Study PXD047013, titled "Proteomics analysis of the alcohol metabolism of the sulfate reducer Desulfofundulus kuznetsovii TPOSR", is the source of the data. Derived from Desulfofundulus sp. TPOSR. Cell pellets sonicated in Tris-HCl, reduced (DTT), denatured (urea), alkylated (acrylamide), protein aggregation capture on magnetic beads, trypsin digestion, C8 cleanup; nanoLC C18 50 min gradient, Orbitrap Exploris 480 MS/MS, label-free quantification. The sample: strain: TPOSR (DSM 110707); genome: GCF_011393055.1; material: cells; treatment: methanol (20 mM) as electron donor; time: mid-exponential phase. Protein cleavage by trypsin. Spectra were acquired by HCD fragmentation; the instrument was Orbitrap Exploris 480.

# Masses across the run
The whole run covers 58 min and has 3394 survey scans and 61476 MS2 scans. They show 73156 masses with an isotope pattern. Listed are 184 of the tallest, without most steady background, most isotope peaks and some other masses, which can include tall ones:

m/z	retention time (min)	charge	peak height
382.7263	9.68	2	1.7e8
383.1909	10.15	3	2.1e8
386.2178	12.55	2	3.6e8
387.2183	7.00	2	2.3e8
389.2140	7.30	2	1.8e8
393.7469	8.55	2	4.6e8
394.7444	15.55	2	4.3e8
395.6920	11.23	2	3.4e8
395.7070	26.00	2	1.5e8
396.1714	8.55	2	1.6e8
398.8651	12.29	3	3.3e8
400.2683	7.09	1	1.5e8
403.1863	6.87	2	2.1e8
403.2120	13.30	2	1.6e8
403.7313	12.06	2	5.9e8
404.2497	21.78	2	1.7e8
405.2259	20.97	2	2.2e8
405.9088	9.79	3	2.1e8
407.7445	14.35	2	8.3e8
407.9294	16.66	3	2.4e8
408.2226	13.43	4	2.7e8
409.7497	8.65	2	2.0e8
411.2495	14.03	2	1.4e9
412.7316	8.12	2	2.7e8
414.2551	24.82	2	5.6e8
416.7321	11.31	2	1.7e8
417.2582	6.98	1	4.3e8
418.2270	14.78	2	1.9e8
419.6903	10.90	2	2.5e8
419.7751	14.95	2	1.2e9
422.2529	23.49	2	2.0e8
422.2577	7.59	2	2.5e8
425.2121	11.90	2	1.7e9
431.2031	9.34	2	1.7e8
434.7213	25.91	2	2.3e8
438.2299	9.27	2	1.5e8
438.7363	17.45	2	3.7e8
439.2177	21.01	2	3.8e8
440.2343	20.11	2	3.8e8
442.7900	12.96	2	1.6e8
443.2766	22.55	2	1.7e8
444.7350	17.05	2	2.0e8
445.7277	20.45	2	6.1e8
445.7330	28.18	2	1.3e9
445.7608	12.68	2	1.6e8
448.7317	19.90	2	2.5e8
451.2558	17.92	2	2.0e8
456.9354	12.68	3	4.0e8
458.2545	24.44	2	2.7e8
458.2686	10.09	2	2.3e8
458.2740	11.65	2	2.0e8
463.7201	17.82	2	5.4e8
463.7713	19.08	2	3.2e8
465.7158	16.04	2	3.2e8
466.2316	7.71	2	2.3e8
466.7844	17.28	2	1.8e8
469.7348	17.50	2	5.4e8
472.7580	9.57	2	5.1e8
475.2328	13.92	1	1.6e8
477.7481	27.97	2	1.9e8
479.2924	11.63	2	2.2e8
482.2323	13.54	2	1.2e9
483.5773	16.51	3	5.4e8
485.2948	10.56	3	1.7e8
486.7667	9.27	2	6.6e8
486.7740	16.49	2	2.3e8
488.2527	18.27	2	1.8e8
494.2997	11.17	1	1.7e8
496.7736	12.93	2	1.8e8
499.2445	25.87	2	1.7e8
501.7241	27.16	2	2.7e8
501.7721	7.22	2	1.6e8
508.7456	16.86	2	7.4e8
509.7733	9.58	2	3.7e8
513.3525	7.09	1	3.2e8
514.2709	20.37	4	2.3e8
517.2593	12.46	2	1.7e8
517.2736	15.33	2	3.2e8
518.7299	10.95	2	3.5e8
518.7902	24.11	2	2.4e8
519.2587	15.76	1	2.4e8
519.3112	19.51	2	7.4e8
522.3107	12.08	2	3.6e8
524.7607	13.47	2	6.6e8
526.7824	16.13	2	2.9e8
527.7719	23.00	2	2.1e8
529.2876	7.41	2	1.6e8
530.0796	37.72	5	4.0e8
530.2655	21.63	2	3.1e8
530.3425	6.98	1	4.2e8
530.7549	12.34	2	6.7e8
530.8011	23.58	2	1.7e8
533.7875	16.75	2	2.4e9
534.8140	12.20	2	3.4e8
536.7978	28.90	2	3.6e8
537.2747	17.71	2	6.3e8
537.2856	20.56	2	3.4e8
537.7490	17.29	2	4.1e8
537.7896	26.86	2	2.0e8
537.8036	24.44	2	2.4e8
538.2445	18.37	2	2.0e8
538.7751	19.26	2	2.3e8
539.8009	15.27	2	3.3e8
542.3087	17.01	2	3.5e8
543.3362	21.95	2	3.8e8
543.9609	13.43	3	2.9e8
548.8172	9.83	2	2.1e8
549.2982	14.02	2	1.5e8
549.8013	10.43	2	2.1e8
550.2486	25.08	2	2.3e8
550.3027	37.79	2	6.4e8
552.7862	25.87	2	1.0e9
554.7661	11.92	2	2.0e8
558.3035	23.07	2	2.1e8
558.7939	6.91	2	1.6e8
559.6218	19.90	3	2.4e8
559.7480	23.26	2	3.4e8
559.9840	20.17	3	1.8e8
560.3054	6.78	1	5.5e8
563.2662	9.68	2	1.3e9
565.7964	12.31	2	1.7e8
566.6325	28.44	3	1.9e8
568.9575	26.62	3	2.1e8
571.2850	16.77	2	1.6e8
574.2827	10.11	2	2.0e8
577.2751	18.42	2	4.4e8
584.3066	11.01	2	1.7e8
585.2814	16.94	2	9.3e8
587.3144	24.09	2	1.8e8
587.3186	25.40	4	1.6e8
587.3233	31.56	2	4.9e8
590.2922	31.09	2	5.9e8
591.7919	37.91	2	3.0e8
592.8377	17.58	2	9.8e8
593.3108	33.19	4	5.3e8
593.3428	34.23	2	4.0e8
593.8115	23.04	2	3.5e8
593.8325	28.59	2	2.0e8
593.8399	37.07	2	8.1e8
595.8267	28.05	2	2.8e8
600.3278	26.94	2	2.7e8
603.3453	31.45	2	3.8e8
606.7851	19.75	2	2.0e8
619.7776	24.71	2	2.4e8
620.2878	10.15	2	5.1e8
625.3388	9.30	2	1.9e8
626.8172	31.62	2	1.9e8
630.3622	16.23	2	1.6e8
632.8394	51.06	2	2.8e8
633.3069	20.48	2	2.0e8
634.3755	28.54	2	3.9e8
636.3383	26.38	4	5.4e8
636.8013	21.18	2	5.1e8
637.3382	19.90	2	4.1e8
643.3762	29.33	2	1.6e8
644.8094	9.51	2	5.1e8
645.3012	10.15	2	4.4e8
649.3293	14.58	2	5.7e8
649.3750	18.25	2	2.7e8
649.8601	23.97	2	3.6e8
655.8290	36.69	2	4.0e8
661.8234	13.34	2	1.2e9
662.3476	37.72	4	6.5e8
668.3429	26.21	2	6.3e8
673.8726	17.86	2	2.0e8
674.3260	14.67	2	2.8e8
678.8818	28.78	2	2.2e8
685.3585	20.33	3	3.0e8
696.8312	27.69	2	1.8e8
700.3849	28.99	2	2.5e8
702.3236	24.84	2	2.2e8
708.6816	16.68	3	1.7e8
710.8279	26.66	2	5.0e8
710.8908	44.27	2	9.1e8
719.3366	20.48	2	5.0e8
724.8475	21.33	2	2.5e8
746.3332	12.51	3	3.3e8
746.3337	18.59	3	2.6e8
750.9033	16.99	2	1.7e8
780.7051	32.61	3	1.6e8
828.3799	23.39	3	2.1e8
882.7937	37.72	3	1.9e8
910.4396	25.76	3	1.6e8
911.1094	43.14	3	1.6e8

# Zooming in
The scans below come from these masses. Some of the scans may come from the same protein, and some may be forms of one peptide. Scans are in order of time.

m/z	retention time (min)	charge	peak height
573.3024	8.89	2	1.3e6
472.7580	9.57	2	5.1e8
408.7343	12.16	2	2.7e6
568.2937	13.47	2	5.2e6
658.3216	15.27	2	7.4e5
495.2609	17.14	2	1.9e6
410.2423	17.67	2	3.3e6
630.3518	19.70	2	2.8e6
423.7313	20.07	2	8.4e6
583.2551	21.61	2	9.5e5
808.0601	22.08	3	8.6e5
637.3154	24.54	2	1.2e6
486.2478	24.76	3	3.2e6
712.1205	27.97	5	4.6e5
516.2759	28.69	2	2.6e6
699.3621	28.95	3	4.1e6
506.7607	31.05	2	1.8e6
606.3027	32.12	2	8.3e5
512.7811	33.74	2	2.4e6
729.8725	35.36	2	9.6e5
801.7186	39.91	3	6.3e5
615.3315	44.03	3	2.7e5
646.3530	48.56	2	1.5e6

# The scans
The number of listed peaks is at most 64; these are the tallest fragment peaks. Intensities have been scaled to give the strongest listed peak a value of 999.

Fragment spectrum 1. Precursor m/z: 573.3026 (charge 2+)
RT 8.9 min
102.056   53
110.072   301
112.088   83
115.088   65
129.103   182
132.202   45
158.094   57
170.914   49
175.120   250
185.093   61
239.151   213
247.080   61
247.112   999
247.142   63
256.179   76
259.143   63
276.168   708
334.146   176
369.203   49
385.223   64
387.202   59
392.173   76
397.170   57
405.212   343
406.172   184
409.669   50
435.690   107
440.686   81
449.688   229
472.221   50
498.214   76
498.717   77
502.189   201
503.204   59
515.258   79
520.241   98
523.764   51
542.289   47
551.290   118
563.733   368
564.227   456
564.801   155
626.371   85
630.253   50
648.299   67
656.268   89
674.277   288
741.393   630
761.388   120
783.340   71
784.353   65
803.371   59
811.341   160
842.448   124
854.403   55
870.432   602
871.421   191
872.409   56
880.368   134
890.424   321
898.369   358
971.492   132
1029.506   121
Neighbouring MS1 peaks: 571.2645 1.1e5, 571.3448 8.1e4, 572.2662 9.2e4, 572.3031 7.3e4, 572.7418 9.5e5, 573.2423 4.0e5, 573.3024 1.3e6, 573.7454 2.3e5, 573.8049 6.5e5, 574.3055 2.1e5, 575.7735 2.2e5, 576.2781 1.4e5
Peak assignments:
m/z 102.056: immonium E
m/z 112.088: immonium R-NH3
m/z 158.094: y1-NH3
m/z 175.120: y1
m/z 239.151: b2-NH3
m/z 256.179: b2
m/z 259.143: y2-NH3
m/z 276.168: y2
m/z 385.223: b3
m/z 387.202: y3-H2O
m/z 405.212: y3
m/z 503.204: y4-NH3
m/z 515.258: y8-NH3++
m/z 520.241: y4
m/z 523.764: y8++
m/z 564.801: precursor-NH3++
m/z 626.371: b5
m/z 648.299: y5
m/z 741.393: b6
m/z 761.388: y6
m/z 842.448: a7
m/z 870.432: b7
m/z 872.409: y7-H2O
m/z 890.424: y7
m/z 971.492: b8
m/z 1029.506: y8-NH3
Proposed sequence: VRELQDETR - 99%
From: Cyclic dehypoxanthine futalosine synthase (mqnC, A0A1M6J5X2, Desulfofundulus thermosubterraneus)

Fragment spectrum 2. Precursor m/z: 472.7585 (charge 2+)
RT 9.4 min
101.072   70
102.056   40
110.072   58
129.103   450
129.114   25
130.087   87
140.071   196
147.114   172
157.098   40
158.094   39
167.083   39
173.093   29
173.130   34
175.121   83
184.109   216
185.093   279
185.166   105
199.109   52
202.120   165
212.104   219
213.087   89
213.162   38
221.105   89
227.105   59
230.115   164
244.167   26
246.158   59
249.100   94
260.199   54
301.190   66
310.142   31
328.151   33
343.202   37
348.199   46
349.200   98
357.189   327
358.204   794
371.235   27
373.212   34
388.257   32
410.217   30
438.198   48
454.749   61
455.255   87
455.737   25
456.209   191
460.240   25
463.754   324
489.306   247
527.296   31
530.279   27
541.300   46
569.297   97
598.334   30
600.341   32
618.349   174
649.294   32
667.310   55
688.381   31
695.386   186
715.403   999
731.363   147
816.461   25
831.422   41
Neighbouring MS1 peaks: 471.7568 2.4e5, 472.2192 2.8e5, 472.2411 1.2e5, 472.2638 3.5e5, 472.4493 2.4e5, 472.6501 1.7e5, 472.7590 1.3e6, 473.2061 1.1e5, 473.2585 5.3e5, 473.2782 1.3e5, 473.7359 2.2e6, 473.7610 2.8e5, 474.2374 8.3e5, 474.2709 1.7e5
Peak assignments:
m/z 101.072: a1
m/z 102.056: immonium E
m/z 129.103: y1-H2O
m/z 130.087: y1-NH3
m/z 147.114: y1
m/z 199.109: TP internal
m/z 202.120: a2
m/z 212.104: b2-H2O
m/z 213.087: b2-NH3
m/z 227.105: PE internal
m/z 230.115: b2
m/z 260.199: y2
m/z 310.142: b3-NH3
m/z 328.151: TPE internal
m/z 343.202: TQI internal
m/z 349.200: y6-H2O++
m/z 358.204: y6++
m/z 371.235: y3-NH3
m/z 388.257: y3
m/z 438.198: b4-H2O
m/z 456.209: b4
m/z 463.754: precursor-H2O++
m/z 489.306: y4
m/z 569.297: PETQI internal
m/z 600.341: y5-H2O
m/z 618.349: y5
m/z 667.310: b6-H2O
m/z 715.403: y6
Proposed sequence: QTPETQIK - 99%
From: 3-hydroxyacyl-CoA dehydrogenase (SAMN02745219_01818, A0A1M6GSR3, Desulfofundulus thermosubterraneus)

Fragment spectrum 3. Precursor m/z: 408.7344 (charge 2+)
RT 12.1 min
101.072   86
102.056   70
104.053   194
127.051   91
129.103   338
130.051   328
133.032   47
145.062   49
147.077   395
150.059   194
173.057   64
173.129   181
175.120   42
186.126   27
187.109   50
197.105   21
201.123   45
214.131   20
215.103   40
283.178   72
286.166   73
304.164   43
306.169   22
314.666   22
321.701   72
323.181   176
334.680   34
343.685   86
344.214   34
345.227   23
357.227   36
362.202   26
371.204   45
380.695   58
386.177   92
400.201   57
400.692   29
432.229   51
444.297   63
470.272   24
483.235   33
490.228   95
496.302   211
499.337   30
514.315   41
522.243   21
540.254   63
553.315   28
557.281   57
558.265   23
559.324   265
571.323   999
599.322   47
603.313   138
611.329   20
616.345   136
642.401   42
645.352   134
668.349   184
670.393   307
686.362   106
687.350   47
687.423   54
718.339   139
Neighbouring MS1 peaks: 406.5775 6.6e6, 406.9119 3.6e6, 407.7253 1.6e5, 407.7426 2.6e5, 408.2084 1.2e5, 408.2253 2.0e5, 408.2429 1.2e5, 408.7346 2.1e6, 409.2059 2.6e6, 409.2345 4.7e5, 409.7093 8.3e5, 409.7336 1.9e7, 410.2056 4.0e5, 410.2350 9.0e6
Peak assignments:
m/z 101.072: immonium Q
m/z 130.051: y1-NH3
m/z 147.077: y1
m/z 173.129: a2
m/z 201.123: b2
m/z 286.166: b5++
m/z 357.227: b3
m/z 371.204: RVD internal
m/z 470.272: VRVD internal
m/z 553.315: b5-H2O
m/z 571.323: b5
m/z 599.322: y5-NH3
m/z 616.345: y5
m/z 642.401: a6
m/z 670.393: b6
Proposed sequence: TVRVDVQ - 75%
From: Chemotaxis protein CheA (SAMN02745219_02756, A0A1M6K131, Desulfofundulus thermosubterraneus), if the peptide is right

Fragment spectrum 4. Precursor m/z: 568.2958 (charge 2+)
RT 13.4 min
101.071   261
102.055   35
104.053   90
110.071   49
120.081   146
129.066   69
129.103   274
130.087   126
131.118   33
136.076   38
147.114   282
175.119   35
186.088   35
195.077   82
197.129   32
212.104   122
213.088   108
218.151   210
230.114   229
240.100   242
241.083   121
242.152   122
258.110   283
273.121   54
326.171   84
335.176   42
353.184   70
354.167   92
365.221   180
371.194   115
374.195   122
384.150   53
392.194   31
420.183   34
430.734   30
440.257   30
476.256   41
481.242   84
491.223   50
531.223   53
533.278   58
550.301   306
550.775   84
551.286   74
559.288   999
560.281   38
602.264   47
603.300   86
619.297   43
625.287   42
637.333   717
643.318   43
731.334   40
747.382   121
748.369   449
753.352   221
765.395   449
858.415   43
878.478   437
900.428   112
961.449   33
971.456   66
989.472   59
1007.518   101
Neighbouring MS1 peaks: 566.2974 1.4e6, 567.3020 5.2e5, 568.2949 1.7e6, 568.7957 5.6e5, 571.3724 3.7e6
Peak assignments:
m/z 101.071: a1
m/z 102.055: immonium E
m/z 120.081: immonium F
m/z 129.103: y1-H2O
m/z 130.087: y1-NH3
m/z 147.114: y1
m/z 186.088: GQ internal
m/z 218.151: y2
m/z 230.114: a2
m/z 240.100: b2-H2O
m/z 241.083: b2-NH3
m/z 242.152: IQ internal
m/z 258.110: b2
m/z 273.121: QSG internal
m/z 353.184: b3-H2O
m/z 354.167: b3-NH3
m/z 365.221: y3
m/z 371.194: b3
m/z 374.195: y7-H2O++
m/z 430.734: y8-H2O++
m/z 476.256: y4-NH3
m/z 481.242: b4-H2O
m/z 533.278: y5-NH3
m/z 550.301: y5
m/z 559.288: precursor-H2O++
m/z 637.333: y6
m/z 747.382: y7-H2O
m/z 748.369: y7-NH3
m/z 753.352: b7-H2O
m/z 765.395: y7
m/z 878.478: y8
m/z 900.428: b8-H2O
m/z 971.456: b9-H2O
m/z 989.472: b9
m/z 1007.518: y9
Proposed sequence: QEIQSGQFAK - 99%
From: Ketol-acid reductoisomerase (NADP(+)) (ilvC, A0A1M6E5V0, Desulfofundulus thermosubterraneus)

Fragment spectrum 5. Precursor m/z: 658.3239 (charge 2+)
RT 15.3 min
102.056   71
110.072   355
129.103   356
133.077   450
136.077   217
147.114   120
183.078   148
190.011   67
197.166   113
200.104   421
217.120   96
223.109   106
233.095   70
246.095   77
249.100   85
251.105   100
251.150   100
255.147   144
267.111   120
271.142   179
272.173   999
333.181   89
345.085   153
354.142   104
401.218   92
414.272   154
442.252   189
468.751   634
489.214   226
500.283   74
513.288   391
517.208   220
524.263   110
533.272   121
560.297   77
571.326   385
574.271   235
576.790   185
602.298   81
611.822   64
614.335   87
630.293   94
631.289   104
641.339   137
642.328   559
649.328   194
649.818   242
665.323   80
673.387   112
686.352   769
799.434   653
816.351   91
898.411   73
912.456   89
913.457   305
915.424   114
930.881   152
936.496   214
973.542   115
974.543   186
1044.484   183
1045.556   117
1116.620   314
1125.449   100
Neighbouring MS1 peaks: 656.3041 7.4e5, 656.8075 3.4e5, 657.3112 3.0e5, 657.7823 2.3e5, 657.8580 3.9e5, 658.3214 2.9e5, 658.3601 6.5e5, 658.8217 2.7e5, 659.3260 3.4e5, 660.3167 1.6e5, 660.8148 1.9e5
Peak assignments:
m/z 102.056: immonium E
m/z 110.072: immonium H
m/z 136.077: immonium Y
m/z 223.109: a2
m/z 233.095: b2-H2O
m/z 249.100: EH-H2O internal
m/z 251.105: b2
m/z 251.150: HL internal
m/z 255.147: y2-NH3
m/z 267.111: EH internal
m/z 272.173: y2
m/z 354.142: SEH internal
m/z 401.218: y3
m/z 468.751: y8++
m/z 489.214: a4
m/z 500.283: y4
m/z 517.208: b4
m/z 524.263: y9-H2O++
m/z 533.272: y9++
m/z 571.326: y5
m/z 576.790: y10++
m/z 602.298: a5
m/z 630.293: b5
m/z 649.818: precursor-NH3++
m/z 686.352: y6
m/z 799.434: y7
m/z 816.351: b7
m/z 915.424: b8
m/z 936.496: y8
m/z 1044.484: b9
Proposed sequence: YSEHLDAVEPR - 99%
From: Endonuclease MutS2 (mutS2, A0A1M6F579, Desulfofundulus thermosubterraneus)
Further peaks fit a co-eluting peptide: AQAAGSGVIQVEGK, 2+, precursor 657.86. Ions: y1 147.114, b2 200.104, b3 271.142, y3 333.181, b8 642.328, y10 973.542

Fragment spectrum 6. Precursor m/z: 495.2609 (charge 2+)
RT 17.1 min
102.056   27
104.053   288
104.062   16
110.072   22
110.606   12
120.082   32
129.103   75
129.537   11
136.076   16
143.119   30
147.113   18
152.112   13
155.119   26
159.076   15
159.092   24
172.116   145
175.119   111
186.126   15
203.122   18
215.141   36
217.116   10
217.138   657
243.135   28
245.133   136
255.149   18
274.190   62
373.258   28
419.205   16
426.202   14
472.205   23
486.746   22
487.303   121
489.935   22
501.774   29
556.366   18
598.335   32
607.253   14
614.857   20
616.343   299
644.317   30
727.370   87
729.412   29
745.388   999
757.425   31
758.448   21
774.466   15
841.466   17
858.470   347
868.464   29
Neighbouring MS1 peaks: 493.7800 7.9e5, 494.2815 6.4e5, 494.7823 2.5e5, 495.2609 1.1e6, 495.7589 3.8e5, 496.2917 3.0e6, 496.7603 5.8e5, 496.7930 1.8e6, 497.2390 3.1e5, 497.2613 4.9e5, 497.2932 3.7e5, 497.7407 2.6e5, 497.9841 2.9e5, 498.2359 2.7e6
Peak assignments:
m/z 102.056: immonium E
m/z 104.053: immonium M
m/z 175.119: y1
m/z 215.141: LE-CO internal
m/z 217.138: a2
m/z 243.135: LE internal
m/z 245.133: b2
m/z 274.190: y2
m/z 373.258: y3
m/z 472.205: EENV internal
m/z 486.746: precursor-NH3++
m/z 487.303: y4
m/z 598.335: y5-H2O
m/z 616.343: y5
m/z 727.370: y6-H2O
m/z 745.388: y6
m/z 858.470: y7
Proposed sequence: MLEENVVR - 99%
From: Cyclic dehypoxanthine futalosine synthase (mqnC, A0A1M6J5X2, Desulfofundulus thermosubterraneus)

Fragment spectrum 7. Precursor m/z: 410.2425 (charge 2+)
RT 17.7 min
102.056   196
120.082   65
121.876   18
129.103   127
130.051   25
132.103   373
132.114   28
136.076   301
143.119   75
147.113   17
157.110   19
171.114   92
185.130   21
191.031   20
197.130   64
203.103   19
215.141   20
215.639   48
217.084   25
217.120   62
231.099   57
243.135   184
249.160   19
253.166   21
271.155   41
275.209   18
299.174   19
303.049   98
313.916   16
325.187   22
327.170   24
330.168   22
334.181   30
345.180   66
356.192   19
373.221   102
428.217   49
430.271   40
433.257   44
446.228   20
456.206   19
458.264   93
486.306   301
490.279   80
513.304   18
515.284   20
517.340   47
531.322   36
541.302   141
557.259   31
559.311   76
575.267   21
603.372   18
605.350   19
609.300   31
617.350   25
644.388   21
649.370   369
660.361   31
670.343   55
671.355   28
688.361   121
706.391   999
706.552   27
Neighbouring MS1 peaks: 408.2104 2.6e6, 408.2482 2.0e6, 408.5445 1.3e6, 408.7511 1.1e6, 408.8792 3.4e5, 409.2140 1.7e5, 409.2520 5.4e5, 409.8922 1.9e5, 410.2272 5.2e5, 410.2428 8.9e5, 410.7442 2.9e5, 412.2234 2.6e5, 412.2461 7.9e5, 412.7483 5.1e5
Peak assignments:
m/z 102.056: y1-H2O
m/z 136.076: immonium Y
m/z 143.119: a2
m/z 171.114: b2
m/z 217.120: y2
m/z 325.187: y5++
m/z 334.181: b3
m/z 356.192: y3-NH3
m/z 373.221: y3
m/z 433.257: YLR internal
m/z 486.306: y4
m/z 490.279: GYLR internal
m/z 649.370: y5
m/z 706.391: y6
Proposed sequence: LGYLRPT - 95%
From: 3-hydroxyacyl-CoA dehydrogenase (SAMN02745219_01818, A0A1M6GSR3, Desulfofundulus thermosubterraneus)

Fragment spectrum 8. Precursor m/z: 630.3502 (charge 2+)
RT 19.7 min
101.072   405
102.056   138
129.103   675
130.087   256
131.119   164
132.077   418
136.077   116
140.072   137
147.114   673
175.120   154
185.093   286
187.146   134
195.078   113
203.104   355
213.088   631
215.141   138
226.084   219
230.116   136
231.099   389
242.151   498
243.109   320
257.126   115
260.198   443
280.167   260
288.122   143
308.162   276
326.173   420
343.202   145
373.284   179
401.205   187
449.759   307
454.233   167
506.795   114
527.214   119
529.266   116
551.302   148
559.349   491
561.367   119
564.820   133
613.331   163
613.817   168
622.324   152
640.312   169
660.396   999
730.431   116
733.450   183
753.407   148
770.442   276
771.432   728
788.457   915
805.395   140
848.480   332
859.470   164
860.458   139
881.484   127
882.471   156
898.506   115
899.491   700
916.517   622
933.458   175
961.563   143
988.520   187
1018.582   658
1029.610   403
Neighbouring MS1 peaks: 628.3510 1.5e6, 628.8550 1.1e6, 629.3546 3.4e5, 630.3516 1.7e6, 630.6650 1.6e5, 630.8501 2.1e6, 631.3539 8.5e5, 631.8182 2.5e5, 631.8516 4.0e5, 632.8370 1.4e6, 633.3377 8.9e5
Peak assignments:
m/z 101.072: immonium Q
m/z 102.056: a1
m/z 129.103: y1-H2O
m/z 130.087: y1-NH3
m/z 147.114: y1
m/z 187.146: TL-CO internal
m/z 203.104: a2
m/z 213.088: b2-H2O
m/z 215.141: TL internal
m/z 230.116: QT internal
m/z 231.099: b2
m/z 242.151: LQ internal
m/z 257.126: QQ internal
m/z 260.198: y2
m/z 288.122: TGE internal
m/z 326.173: b3-H2O
m/z 343.202: TLQ internal
m/z 373.284: y3
m/z 401.205: TGEI internal
m/z 449.759: y8-H2O++
m/z 454.233: b4-H2O
m/z 506.795: y9-NH3++
m/z 559.349: y5
m/z 660.396: y6
m/z 770.442: y7-H2O
m/z 771.432: y7-NH3
m/z 788.457: y7
m/z 898.506: y8-H2O
m/z 899.491: y8-NH3
m/z 916.517: y8
m/z 1029.610: y9
Proposed sequence: ETLQQTGEIIK - 99%
From: a variant or close relative of Chemotaxis protein CheA (SAMN02745219_02756, A0A1M6K131, Desulfofundulus thermosubterraneus)

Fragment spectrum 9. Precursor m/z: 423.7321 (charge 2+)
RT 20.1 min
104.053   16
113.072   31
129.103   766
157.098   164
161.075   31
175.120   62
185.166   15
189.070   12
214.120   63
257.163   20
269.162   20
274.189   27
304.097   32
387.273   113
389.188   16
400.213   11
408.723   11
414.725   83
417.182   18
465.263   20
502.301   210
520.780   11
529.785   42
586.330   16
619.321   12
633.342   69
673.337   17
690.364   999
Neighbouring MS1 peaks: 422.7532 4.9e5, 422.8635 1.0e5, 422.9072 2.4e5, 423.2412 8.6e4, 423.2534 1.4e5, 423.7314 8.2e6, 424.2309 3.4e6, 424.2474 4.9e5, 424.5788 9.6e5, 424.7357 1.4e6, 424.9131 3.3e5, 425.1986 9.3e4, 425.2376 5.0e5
Peak assignments:
m/z 104.053: immonium M
m/z 129.103: a2
m/z 157.098: b2
m/z 161.075: GM-CO internal
m/z 175.120: y1
m/z 189.070: GM internal
m/z 214.120: b3
m/z 257.163: y2-NH3
m/z 274.189: y2
m/z 304.097: GMD internal
m/z 387.273: y3
m/z 414.725: precursor-H2O++
m/z 417.182: GMDI internal
m/z 502.301: y4
m/z 633.342: y5
m/z 673.337: y6-NH3
m/z 690.364: y6
Proposed sequence: GVGMDIVR - 99%
From: Chemotaxis protein CheA (SAMN02745219_02756, A0A1M6K131, Desulfofundulus thermosubterraneus)

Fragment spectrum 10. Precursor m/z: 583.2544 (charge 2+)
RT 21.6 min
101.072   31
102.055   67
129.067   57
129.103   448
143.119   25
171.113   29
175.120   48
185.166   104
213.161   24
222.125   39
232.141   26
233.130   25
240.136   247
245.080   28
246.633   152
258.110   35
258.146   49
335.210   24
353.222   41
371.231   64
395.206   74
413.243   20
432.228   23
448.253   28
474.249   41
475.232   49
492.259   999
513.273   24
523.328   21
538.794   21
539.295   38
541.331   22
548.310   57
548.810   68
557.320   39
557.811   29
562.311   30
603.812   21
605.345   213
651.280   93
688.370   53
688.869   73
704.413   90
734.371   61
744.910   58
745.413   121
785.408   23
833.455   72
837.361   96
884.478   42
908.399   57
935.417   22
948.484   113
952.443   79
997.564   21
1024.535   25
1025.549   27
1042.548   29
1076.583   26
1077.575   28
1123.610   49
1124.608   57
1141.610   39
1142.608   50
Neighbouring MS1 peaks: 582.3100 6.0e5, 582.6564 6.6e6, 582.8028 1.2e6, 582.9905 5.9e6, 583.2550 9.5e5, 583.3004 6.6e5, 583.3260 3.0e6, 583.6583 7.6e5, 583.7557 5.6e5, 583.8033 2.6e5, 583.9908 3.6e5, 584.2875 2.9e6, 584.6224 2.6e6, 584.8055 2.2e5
Peak assignments:
m/z 101.072: a2
m/z 102.055: immonium E
m/z 129.067: b2
m/z 175.120: y1
m/z 258.110: b3
m/z 651.280: y5
m/z 837.361: y6
m/z 908.399: y7
Proposed sequence: GAEAWSEEMR - 75%
From: Phenylacetate-coenzyme A ligase (SAMN02745219_02829, A0A1M6KAR2, Desulfofundulus thermosubterraneus), if the peptide is right

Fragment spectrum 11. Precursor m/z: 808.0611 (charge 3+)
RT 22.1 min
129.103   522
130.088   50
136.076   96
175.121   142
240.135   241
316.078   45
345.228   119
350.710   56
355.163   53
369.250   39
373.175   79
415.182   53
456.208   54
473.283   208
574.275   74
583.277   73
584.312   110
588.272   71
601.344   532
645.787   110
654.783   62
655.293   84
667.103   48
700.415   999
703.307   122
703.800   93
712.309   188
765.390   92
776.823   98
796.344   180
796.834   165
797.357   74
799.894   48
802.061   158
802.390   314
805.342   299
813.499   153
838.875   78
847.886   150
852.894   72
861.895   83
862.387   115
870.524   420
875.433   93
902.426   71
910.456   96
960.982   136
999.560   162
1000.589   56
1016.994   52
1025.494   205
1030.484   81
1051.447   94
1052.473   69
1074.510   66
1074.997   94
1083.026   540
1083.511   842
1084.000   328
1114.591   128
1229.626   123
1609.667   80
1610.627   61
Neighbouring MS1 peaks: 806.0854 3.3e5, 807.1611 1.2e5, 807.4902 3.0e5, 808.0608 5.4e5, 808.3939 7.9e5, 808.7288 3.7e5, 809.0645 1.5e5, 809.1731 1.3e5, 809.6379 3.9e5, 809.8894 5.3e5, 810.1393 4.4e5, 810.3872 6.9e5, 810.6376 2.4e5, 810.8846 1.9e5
Peak assignments:
m/z 136.076: immonium Y
m/z 175.121: y1
m/z 240.135: b2-H2O
m/z 345.228: y3
m/z 350.710: y6++
m/z 355.163: b3-H2O
m/z 373.175: b3
m/z 415.182: DEGI internal
m/z 473.283: y4
m/z 584.312: y5-NH3
m/z 588.272: b10-H2O++
m/z 601.344: y5
m/z 645.787: b11-H2O++
m/z 654.783: b11++
m/z 700.415: y6
m/z 703.307: b12-H2O++
m/z 703.800: b12-NH3++
m/z 712.309: b12++
m/z 776.823: b13++
m/z 796.344: b14-H2O++
m/z 796.834: b14-NH3++
m/z 802.061: precursor-H2O+++
m/z 802.390: precursor-NH3+++
m/z 805.342: b14++
m/z 813.499: y7
m/z 861.895: b15++
m/z 870.524: y8
m/z 902.426: b16-H2O++
m/z 910.456: y16++
m/z 960.982: y17++
m/z 999.560: y9
m/z 1016.994: y18-NH3++
m/z 1025.494: y18++
m/z 1030.484: b9
m/z 1074.510: y19-NH3++
m/z 1074.997: b19++
m/z 1083.026: y19++
m/z 1114.591: y10
m/z 1229.626: y11
m/z 1609.667: b14
Proposed sequence: EKDETAREAYDDEGIVQQAVR - 99%
From: Delta-aminolevulinic acid dehydratase (SAMN02745219_03070, A0A1M6L797, Desulfofundulus thermosubterraneus)

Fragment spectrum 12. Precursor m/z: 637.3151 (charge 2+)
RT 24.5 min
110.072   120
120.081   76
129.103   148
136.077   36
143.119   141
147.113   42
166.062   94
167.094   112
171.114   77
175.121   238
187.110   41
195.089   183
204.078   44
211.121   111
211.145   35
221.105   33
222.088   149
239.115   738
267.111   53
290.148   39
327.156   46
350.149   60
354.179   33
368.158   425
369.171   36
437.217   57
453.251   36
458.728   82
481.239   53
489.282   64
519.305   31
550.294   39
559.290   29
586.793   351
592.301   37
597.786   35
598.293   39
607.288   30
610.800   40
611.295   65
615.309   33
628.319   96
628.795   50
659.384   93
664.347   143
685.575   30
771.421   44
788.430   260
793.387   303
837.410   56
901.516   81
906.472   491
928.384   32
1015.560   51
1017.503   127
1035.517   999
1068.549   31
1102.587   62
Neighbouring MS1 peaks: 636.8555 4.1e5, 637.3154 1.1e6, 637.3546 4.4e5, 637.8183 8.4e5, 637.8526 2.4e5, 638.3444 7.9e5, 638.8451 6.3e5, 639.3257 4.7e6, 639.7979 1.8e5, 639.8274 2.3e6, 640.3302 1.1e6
Peak assignments:
m/z 110.072: immonium H
m/z 120.081: immonium F
m/z 175.121: y1
m/z 211.121: a2
m/z 221.105: b2-H2O
m/z 239.115: b2
m/z 267.111: HE internal
m/z 290.148: y2
m/z 350.149: b3-H2O
m/z 368.158: b3
m/z 437.217: y3
m/z 453.251: a4
m/z 481.239: b4
m/z 550.294: y4
m/z 586.793: y9++
m/z 628.319: precursor-H2O++
m/z 628.795: precursor-NH3++
m/z 664.347: y5
m/z 793.387: y6
m/z 837.410: b7
m/z 906.472: y7
m/z 1017.503: y8-H2O
m/z 1035.517: y8
Proposed sequence: THEIENLFDR - 99%
From: Chemotaxis protein CheA (SAMN02745219_02756, A0A1M6K131, Desulfofundulus thermosubterraneus)

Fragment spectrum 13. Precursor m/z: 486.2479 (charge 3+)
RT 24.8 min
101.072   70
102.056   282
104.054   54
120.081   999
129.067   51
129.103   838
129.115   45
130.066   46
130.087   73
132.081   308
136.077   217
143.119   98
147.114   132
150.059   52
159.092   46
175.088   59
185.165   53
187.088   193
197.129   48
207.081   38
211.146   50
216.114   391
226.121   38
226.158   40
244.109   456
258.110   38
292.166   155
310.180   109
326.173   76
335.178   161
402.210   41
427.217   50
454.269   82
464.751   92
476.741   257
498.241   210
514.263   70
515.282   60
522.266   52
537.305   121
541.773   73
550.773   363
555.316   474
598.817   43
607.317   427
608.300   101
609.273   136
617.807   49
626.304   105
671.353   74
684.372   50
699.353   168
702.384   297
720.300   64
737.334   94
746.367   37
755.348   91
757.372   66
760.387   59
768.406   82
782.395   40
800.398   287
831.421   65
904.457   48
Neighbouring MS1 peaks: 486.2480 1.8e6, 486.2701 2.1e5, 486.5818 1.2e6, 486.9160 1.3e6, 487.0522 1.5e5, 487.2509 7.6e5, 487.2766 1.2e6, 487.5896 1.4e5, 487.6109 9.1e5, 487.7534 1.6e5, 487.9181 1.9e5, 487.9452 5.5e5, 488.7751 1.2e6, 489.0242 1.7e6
Peak assignments:
m/z 101.072: immonium Q
m/z 120.081: immonium F
m/z 129.103: y1-H2O
m/z 130.087: y1-NH3
m/z 136.077: immonium Y
m/z 147.114: y1
m/z 159.092: immonium W
m/z 216.114: a2
m/z 244.109: b2
m/z 292.166: y2-H2O
m/z 310.180: y2
m/z 464.751: y8++
m/z 514.263: y4
m/z 522.266: y9++
m/z 541.773: y10-H2O++
m/z 550.773: y10++
m/z 607.317: y11++
m/z 699.353: y6
m/z 782.395: y7-H2O
m/z 800.398: y7
Proposed sequence: GWLGDKTGQGFYK - 99%
From: 3-hydroxyacyl-CoA dehydrogenase (SAMN02745219_01818, A0A1M6GSR3, Desulfofundulus thermosubterraneus)

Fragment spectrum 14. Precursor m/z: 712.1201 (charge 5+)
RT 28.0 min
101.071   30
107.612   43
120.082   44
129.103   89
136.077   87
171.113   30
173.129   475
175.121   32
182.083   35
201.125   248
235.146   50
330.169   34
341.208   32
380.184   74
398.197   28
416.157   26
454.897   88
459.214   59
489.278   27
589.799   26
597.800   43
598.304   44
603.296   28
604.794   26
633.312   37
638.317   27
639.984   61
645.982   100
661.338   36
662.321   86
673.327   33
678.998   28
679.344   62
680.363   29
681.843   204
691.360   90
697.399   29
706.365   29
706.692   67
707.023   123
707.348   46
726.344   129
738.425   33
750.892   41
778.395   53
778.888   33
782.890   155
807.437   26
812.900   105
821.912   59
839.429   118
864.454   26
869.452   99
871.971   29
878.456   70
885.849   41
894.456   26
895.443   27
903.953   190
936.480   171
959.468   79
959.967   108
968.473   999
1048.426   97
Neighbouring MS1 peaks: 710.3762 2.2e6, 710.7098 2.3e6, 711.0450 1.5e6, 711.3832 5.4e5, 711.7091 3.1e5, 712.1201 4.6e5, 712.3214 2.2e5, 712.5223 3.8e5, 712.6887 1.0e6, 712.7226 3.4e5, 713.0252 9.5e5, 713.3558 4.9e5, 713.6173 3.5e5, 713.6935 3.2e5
Peak assignments: nothing assigned
Proposed sequence: no confident match

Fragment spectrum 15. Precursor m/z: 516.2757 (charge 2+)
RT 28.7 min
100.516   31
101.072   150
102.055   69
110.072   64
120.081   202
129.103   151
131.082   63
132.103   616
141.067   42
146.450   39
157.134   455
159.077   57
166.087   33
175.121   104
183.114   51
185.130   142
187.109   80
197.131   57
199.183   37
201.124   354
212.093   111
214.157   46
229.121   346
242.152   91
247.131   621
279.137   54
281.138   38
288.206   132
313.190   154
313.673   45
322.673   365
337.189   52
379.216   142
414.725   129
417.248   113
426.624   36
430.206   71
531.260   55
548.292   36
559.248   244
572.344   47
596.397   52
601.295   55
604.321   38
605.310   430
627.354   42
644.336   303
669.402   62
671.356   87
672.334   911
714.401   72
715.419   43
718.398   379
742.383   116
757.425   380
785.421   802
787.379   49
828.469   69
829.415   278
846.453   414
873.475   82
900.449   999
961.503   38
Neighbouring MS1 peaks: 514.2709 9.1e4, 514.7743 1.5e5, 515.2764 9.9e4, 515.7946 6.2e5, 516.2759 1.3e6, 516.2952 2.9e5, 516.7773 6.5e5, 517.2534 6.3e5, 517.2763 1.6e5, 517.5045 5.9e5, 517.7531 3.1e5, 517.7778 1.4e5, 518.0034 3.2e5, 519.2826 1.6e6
Peak assignments:
m/z 102.055: immonium E
m/z 131.082: a2
m/z 132.103: y1
m/z 141.067: b2-H2O
m/z 159.077: b2
m/z 229.121: y2-H2O
m/z 247.131: y2
m/z 430.206: b4
m/z 531.260: a5
m/z 559.248: b5
m/z 644.336: a6
m/z 672.334: b6
m/z 757.425: a7
m/z 785.421: b7
m/z 873.475: y7
m/z 900.449: b8
Proposed sequence: ASDREILDL - 99%
From: Chemotaxis protein CheA (SAMN02745219_02756, A0A1M6K131, Desulfofundulus thermosubterraneus)

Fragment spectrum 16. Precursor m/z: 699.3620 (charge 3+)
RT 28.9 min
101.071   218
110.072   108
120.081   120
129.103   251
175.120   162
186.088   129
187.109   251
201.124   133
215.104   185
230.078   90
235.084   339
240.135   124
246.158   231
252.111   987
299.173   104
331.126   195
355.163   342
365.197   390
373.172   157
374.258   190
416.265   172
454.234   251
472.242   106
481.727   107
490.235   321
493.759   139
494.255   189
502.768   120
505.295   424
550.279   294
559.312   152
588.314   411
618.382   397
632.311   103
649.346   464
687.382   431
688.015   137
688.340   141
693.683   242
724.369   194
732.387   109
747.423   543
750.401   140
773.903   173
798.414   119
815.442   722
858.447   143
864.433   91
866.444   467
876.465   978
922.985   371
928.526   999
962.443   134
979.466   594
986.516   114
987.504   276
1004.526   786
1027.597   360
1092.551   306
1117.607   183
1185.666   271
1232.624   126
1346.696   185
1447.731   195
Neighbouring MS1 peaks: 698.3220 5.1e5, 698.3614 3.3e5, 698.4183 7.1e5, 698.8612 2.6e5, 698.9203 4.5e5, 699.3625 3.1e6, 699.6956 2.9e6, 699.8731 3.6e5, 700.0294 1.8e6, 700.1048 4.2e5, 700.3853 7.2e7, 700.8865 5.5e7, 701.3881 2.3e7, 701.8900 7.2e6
Peak assignments:
m/z 101.071: immonium Q
m/z 110.072: immonium H
m/z 175.120: y1
m/z 186.088: GQ internal
m/z 201.124: VT internal
m/z 230.078: ND internal
m/z 235.084: b2-NH3
m/z 246.158: y2
m/z 252.111: b2
m/z 299.173: LGQ internal
m/z 331.126: TND internal
m/z 365.197: b3
m/z 374.258: y3
m/z 481.727: b9-NH3++
m/z 490.235: b9++
m/z 493.759: y8-H2O++
m/z 494.255: y8-NH3++
m/z 502.768: y8++
m/z 505.295: y4
m/z 550.279: b5
m/z 559.312: y9++
m/z 618.382: y5
m/z 649.346: b6
m/z 693.683: precursor-NH3+++
m/z 724.369: y12++
m/z 732.387: b7-H2O
m/z 747.423: y6
m/z 750.401: b7
m/z 773.903: y13++
m/z 864.433: b8
m/z 866.444: y15++
m/z 876.465: y7
m/z 922.985: y16++
m/z 962.443: b9-NH3
m/z 979.466: b9
m/z 986.516: y8-H2O
m/z 987.504: y8-NH3
m/z 1004.526: y8
m/z 1092.551: b10
m/z 1117.607: y9
m/z 1346.696: y11
m/z 1447.731: y12
Proposed sequence: NHLGQVTNDLQEEIMKAR - 99%
From: Chemotaxis protein CheA (SAMN02745219_02756, A0A1M6K131, Desulfofundulus thermosubterraneus)

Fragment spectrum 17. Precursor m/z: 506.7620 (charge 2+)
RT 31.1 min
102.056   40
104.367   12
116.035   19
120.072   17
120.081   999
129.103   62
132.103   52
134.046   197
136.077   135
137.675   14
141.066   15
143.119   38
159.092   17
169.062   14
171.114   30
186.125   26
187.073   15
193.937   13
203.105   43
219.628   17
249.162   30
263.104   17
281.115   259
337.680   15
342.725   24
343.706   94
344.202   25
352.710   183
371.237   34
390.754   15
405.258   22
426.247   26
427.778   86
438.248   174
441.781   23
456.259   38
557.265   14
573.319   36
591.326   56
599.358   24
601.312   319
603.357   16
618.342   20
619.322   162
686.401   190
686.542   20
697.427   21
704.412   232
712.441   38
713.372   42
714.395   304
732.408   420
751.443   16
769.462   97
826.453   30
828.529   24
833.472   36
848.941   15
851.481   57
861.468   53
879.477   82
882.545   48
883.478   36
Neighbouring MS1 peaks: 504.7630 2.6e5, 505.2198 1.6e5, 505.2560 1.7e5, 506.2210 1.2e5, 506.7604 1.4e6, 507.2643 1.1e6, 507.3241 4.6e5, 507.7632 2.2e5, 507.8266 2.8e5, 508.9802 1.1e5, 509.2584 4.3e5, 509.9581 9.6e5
Peak assignments:
m/z 102.056: a1
m/z 116.035: y1-H2O
m/z 120.081: immonium F
m/z 134.046: y1
m/z 136.077: immonium Y
m/z 143.119: GI-CO internal
m/z 169.062: b2-H2O
m/z 171.114: GI internal
m/z 187.073: b2
m/z 219.628: b4-H2O++
m/z 263.104: y2-H2O
m/z 281.115: y2
m/z 438.248: b4-H2O
m/z 456.259: b4
m/z 557.265: y4
m/z 591.326: a5
m/z 601.312: b5-H2O
m/z 619.322: b5
m/z 704.412: a6
m/z 713.372: y5
m/z 714.395: b6-H2O
m/z 732.408: b6
m/z 826.453: y6
m/z 851.481: a7
m/z 861.468: b7-H2O
m/z 879.477: b7
m/z 883.478: y7
Proposed sequence: EGIRYIFD - 99%
From: 3-hydroxyacyl-CoA dehydrogenase (SAMN02745219_01818, A0A1M6GSR3, Desulfofundulus thermosubterraneus)

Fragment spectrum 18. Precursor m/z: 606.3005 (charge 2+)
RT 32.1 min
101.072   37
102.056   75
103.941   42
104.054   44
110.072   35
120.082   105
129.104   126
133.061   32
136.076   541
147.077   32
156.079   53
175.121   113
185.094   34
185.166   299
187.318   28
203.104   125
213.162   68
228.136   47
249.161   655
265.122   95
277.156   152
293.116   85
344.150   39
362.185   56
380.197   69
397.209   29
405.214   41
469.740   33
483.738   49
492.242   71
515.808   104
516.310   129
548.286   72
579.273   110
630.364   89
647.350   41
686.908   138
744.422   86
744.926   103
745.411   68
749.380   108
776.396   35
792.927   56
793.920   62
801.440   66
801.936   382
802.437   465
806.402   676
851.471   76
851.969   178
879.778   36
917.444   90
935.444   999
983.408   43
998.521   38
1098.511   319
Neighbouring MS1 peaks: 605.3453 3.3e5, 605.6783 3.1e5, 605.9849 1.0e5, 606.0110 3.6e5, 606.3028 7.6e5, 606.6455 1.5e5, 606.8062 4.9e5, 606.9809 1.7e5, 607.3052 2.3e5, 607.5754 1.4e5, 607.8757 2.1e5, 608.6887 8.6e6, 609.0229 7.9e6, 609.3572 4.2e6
Peak assignments:
m/z 102.056: immonium E
m/z 104.054: immonium M
m/z 136.076: immonium Y
m/z 175.121: y1
m/z 228.136: GGL internal
m/z 249.161: a2
m/z 265.122: YE-CO internal
m/z 277.156: b2
m/z 293.116: YE internal
m/z 492.242: y3
m/z 579.273: y4
m/z 749.380: y6
m/z 806.402: y7
m/z 935.444: y8
m/z 1098.511: y9
Proposed sequence: IYEGGLSWMR - 99%
From: Ketol-acid reductoisomerase (NADP(+)) (ilvC, A0A1M6E5V0, Desulfofundulus thermosubterraneus)

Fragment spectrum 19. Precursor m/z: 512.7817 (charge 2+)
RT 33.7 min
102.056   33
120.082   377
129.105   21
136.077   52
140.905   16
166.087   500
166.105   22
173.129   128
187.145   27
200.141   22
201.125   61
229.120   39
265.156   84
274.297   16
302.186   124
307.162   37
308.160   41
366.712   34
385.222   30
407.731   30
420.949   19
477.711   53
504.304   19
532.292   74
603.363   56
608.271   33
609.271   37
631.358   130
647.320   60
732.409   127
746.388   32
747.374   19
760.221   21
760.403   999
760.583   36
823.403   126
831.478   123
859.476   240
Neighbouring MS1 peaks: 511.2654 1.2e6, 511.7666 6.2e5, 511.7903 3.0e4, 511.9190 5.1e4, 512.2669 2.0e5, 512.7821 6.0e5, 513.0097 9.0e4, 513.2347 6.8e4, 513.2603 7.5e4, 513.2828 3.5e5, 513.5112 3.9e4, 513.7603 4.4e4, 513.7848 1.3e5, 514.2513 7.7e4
Peak assignments:
m/z 102.056: immonium E
m/z 120.082: immonium F
m/z 166.087: y1
m/z 201.125: a2
m/z 229.120: b2
m/z 265.156: y2
m/z 385.222: b3
m/z 532.292: b4
m/z 603.363: a5
m/z 631.358: b5
m/z 732.409: a6
m/z 760.403: b6
m/z 831.478: a7
m/z 859.476: b7
Proposed sequence: LDRFVEVF - 99%
From: Chemotaxis protein CheA (SAMN02745219_02756, A0A1M6K131, Desulfofundulus thermosubterraneus)

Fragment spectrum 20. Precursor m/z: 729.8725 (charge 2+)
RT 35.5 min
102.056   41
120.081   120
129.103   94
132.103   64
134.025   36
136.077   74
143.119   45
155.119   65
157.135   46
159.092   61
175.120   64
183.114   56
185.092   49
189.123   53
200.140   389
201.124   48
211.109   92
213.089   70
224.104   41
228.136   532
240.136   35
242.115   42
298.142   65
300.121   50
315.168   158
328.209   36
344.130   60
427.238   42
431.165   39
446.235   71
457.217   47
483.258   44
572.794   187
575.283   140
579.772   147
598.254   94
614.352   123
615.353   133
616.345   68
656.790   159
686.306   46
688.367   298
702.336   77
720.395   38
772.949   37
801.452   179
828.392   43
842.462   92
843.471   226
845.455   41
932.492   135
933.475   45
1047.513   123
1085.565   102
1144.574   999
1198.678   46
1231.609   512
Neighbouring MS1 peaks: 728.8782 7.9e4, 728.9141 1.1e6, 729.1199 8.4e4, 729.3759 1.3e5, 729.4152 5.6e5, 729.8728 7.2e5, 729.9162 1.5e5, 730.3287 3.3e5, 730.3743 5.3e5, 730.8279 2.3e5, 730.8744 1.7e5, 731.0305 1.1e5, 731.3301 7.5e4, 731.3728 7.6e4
Peak assignments:
m/z 102.056: immonium E
m/z 175.120: y1
m/z 183.114: LS-H2O internal
m/z 185.092: SP internal
m/z 200.140: a2
m/z 201.124: LS internal
m/z 211.109: b2-NH3
m/z 213.089: PD internal
m/z 228.136: b2
m/z 298.142: b3-NH3
m/z 300.121: SPD internal
m/z 315.168: b3
m/z 344.130: PDM internal
m/z 431.165: SPDM internal
m/z 446.235: y4
m/z 457.217: PDML internal
m/z 572.794: y10++
m/z 575.283: y5
m/z 688.367: y6
m/z 801.452: y7
m/z 932.492: y8
m/z 1047.513: y9
m/z 1144.574: y10
m/z 1231.609: y11
Proposed sequence: NLSPDMLLEEAAR - 99%
From: Delta-aminolevulinic acid dehydratase (SAMN02745219_03070, A0A1M6L797, Desulfofundulus thermosubterraneus)

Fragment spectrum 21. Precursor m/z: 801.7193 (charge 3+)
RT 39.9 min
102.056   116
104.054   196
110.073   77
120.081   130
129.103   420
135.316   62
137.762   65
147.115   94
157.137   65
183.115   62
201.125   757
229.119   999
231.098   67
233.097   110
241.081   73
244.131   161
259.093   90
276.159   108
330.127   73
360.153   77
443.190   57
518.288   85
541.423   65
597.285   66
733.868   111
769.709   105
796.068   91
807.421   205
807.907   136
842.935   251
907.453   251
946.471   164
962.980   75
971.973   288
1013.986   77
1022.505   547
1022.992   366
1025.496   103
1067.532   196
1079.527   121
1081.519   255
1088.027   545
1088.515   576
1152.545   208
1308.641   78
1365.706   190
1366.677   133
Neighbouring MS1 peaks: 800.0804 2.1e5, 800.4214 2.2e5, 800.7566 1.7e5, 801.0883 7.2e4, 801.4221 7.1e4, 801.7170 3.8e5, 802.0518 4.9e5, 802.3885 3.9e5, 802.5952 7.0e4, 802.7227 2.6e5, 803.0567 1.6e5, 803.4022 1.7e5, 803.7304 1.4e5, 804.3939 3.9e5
Peak assignments:
m/z 102.056: immonium E
m/z 104.054: immonium M
m/z 120.081: immonium F
m/z 129.103: y1-H2O
m/z 147.115: y1
m/z 201.125: a2
m/z 229.119: b2
m/z 231.098: TE internal
m/z 233.097: MT internal
m/z 244.131: KD internal
m/z 259.093: EE internal
m/z 276.159: y2
m/z 518.288: y4
m/z 733.868: y13++
m/z 807.421: y14++
m/z 842.935: y15++
m/z 907.453: y16++
m/z 946.471: y8
m/z 962.980: y17-H2O++
m/z 971.973: y17++
m/z 1013.986: y18-NH3++
m/z 1022.505: y18++
m/z 1079.527: y19-NH3++
m/z 1088.027: y19++
m/z 1152.545: y20++
m/z 1365.706: y12
Proposed sequence: VEMTEEAFTGSFKDLEALEEK - 99%
From: Phenylacetate-coenzyme A ligase (SAMN02745219_02829, A0A1M6KAR2, Desulfofundulus thermosubterraneus)

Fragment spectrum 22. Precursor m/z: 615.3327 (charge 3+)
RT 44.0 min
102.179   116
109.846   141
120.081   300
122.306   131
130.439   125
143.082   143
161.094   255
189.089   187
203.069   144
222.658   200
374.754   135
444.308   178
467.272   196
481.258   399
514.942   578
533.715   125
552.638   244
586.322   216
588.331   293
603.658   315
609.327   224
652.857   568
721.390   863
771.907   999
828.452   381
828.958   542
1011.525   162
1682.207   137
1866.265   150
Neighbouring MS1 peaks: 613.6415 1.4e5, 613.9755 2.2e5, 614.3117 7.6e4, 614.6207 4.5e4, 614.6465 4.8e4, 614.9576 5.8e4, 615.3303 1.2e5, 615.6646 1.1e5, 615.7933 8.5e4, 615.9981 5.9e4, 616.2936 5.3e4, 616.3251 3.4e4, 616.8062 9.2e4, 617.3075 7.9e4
Peak assignments:
m/z 120.081: immonium F
m/z 161.094: a2
m/z 189.089: b2
m/z 222.658: y3++
m/z 444.308: y3
m/z 467.272: y7++
m/z 514.942: y12+++
m/z 552.638: y13+++
m/z 586.322: y14+++
m/z 588.331: y9++
m/z 609.327: precursor-H2O+++
m/z 652.857: y10++
m/z 721.390: y11++
m/z 771.907: y12++
m/z 828.452: y13++
m/z 828.958: y13++ iso1
Proposed sequence: STLTHEIENLFDRLR - 99%
From: Chemotaxis protein CheA (SAMN02745219_02756, A0A1M6K131, Desulfofundulus thermosubterraneus)

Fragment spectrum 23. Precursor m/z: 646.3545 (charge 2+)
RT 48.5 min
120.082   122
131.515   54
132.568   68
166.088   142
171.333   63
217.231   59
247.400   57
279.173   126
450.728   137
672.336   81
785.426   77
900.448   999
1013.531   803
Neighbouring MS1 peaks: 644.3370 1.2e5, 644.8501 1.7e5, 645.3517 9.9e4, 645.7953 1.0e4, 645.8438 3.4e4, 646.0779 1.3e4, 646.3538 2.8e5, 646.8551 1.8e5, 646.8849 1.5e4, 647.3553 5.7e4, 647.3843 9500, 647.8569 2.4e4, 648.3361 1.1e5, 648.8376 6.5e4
Relative to scan 15, the neutral mass is about 260.16 Da heavier. The peaks in common include scan 15's b6, b7 and b8.
Peak assignments:
m/z 120.082: immonium F
m/z 166.088: y1
m/z 279.173: y2
m/z 450.728: b8++
m/z 672.336: b6
m/z 785.426: b7
m/z 900.448: b8
m/z 1013.531: b9
Proposed sequence: ASDREILDLIF - 99%
From: Chemotaxis protein CheA (SAMN02745219_02756, A0A1M6K131, Desulfofundulus thermosubterraneus)

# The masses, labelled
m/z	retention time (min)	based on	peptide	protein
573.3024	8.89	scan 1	VRELQDETR	mqnC
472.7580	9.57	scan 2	QTPETQIK	3-hydroxyacyl-CoA dehydrogenase (A0A1M6GSR3)
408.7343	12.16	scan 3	TVRVDVQ (uncertain)	Chemotaxis protein CheA (A0A1M6K131), if the peptide is right
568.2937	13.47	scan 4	QEIQSGQFAK	ilvC
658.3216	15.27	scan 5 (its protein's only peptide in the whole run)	YSEHLDAVEPR	mutS2 (rests on one peptide)
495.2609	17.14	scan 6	MLEENVVR	mqnC
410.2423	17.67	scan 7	LGYLRPT	3-hydroxyacyl-CoA dehydrogenase (A0A1M6GSR3)
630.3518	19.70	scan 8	ETLQQTGEIIK	a variant or close relative of Chemotaxis protein CheA (A0A1M6K131)
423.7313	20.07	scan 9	GVGMDIVR	Chemotaxis protein CheA (A0A1M6K131)
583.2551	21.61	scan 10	GAEAWSEEMR (uncertain)	Phenylacetate-coenzyme A ligase (A0A1M6KAR2), if the peptide is right
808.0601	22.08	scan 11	EKDETAREAYDDEGIVQQAVR	Delta-aminolevulinic acid dehydratase (A0A1M6L797)
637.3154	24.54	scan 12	THEIENLFDR	Chemotaxis protein CheA (A0A1M6K131)
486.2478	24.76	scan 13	GWLGDKTGQGFYK	3-hydroxyacyl-CoA dehydrogenase (A0A1M6GSR3)
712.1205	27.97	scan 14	not assigned	-
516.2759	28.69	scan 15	ASDREILDL	Chemotaxis protein CheA (A0A1M6K131)
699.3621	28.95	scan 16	NHLGQVTNDLQEEIMKAR	Chemotaxis protein CheA (A0A1M6K131)
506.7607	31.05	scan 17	EGIRYIFD	3-hydroxyacyl-CoA dehydrogenase (A0A1M6GSR3)
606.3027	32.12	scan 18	IYEGGLSWMR	ilvC
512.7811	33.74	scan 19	LDRFVEVF	Chemotaxis protein CheA (A0A1M6K131)
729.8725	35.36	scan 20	NLSPDMLLEEAAR	Delta-aminolevulinic acid dehydratase (A0A1M6L797)
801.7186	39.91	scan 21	VEMTEEAFTGSFKDLEALEEK	Phenylacetate-coenzyme A ligase (A0A1M6KAR2)
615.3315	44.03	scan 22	STLTHEIENLFDRLR	Chemotaxis protein CheA (A0A1M6K131)
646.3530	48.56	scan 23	ASDREILDLIF	Chemotaxis protein CheA (A0A1M6K131)

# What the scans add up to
- Scans 1 and 6: 2 peptides of Cyclic dehypoxanthine futalosine synthase (mqnC, A0A1M6J5X2, Desulfofundulus thermosubterraneus). These scans cover residues 228-236 and 307-314 of its 351 residues.
- Scans 2, 7, 13 and 17: 4 peptides of 3-hydroxyacyl-CoA dehydrogenase (SAMN02745219_01818, A0A1M6GSR3, Desulfofundulus thermosubterraneus). These scans cover residues 295-307, 447-454, 639-646 and 679-685 of its 807 residues.
- Scans 4 and 18: 2 peptides of Ketol-acid reductoisomerase (NADP(+)) (ilvC, A0A1M6E5V0, Desulfofundulus thermosubterraneus). These scans cover residues 239-248 and 280-289 of its 331 residues.
- Scans 8, 9, 12, 15, 16, 19, 22 and 23: 8 peptides of Chemotaxis protein CheA (SAMN02745219_02756, A0A1M6K131, Desulfofundulus thermosubterraneus) or of its close relatives. Scan 3 may belong here too.
- Scans 11 and 20: 2 peptides of Delta-aminolevulinic acid dehydratase (SAMN02745219_03070, A0A1M6L797, Desulfofundulus thermosubterraneus). These scans cover residues 55-67 and 84-104 of its 325 residues.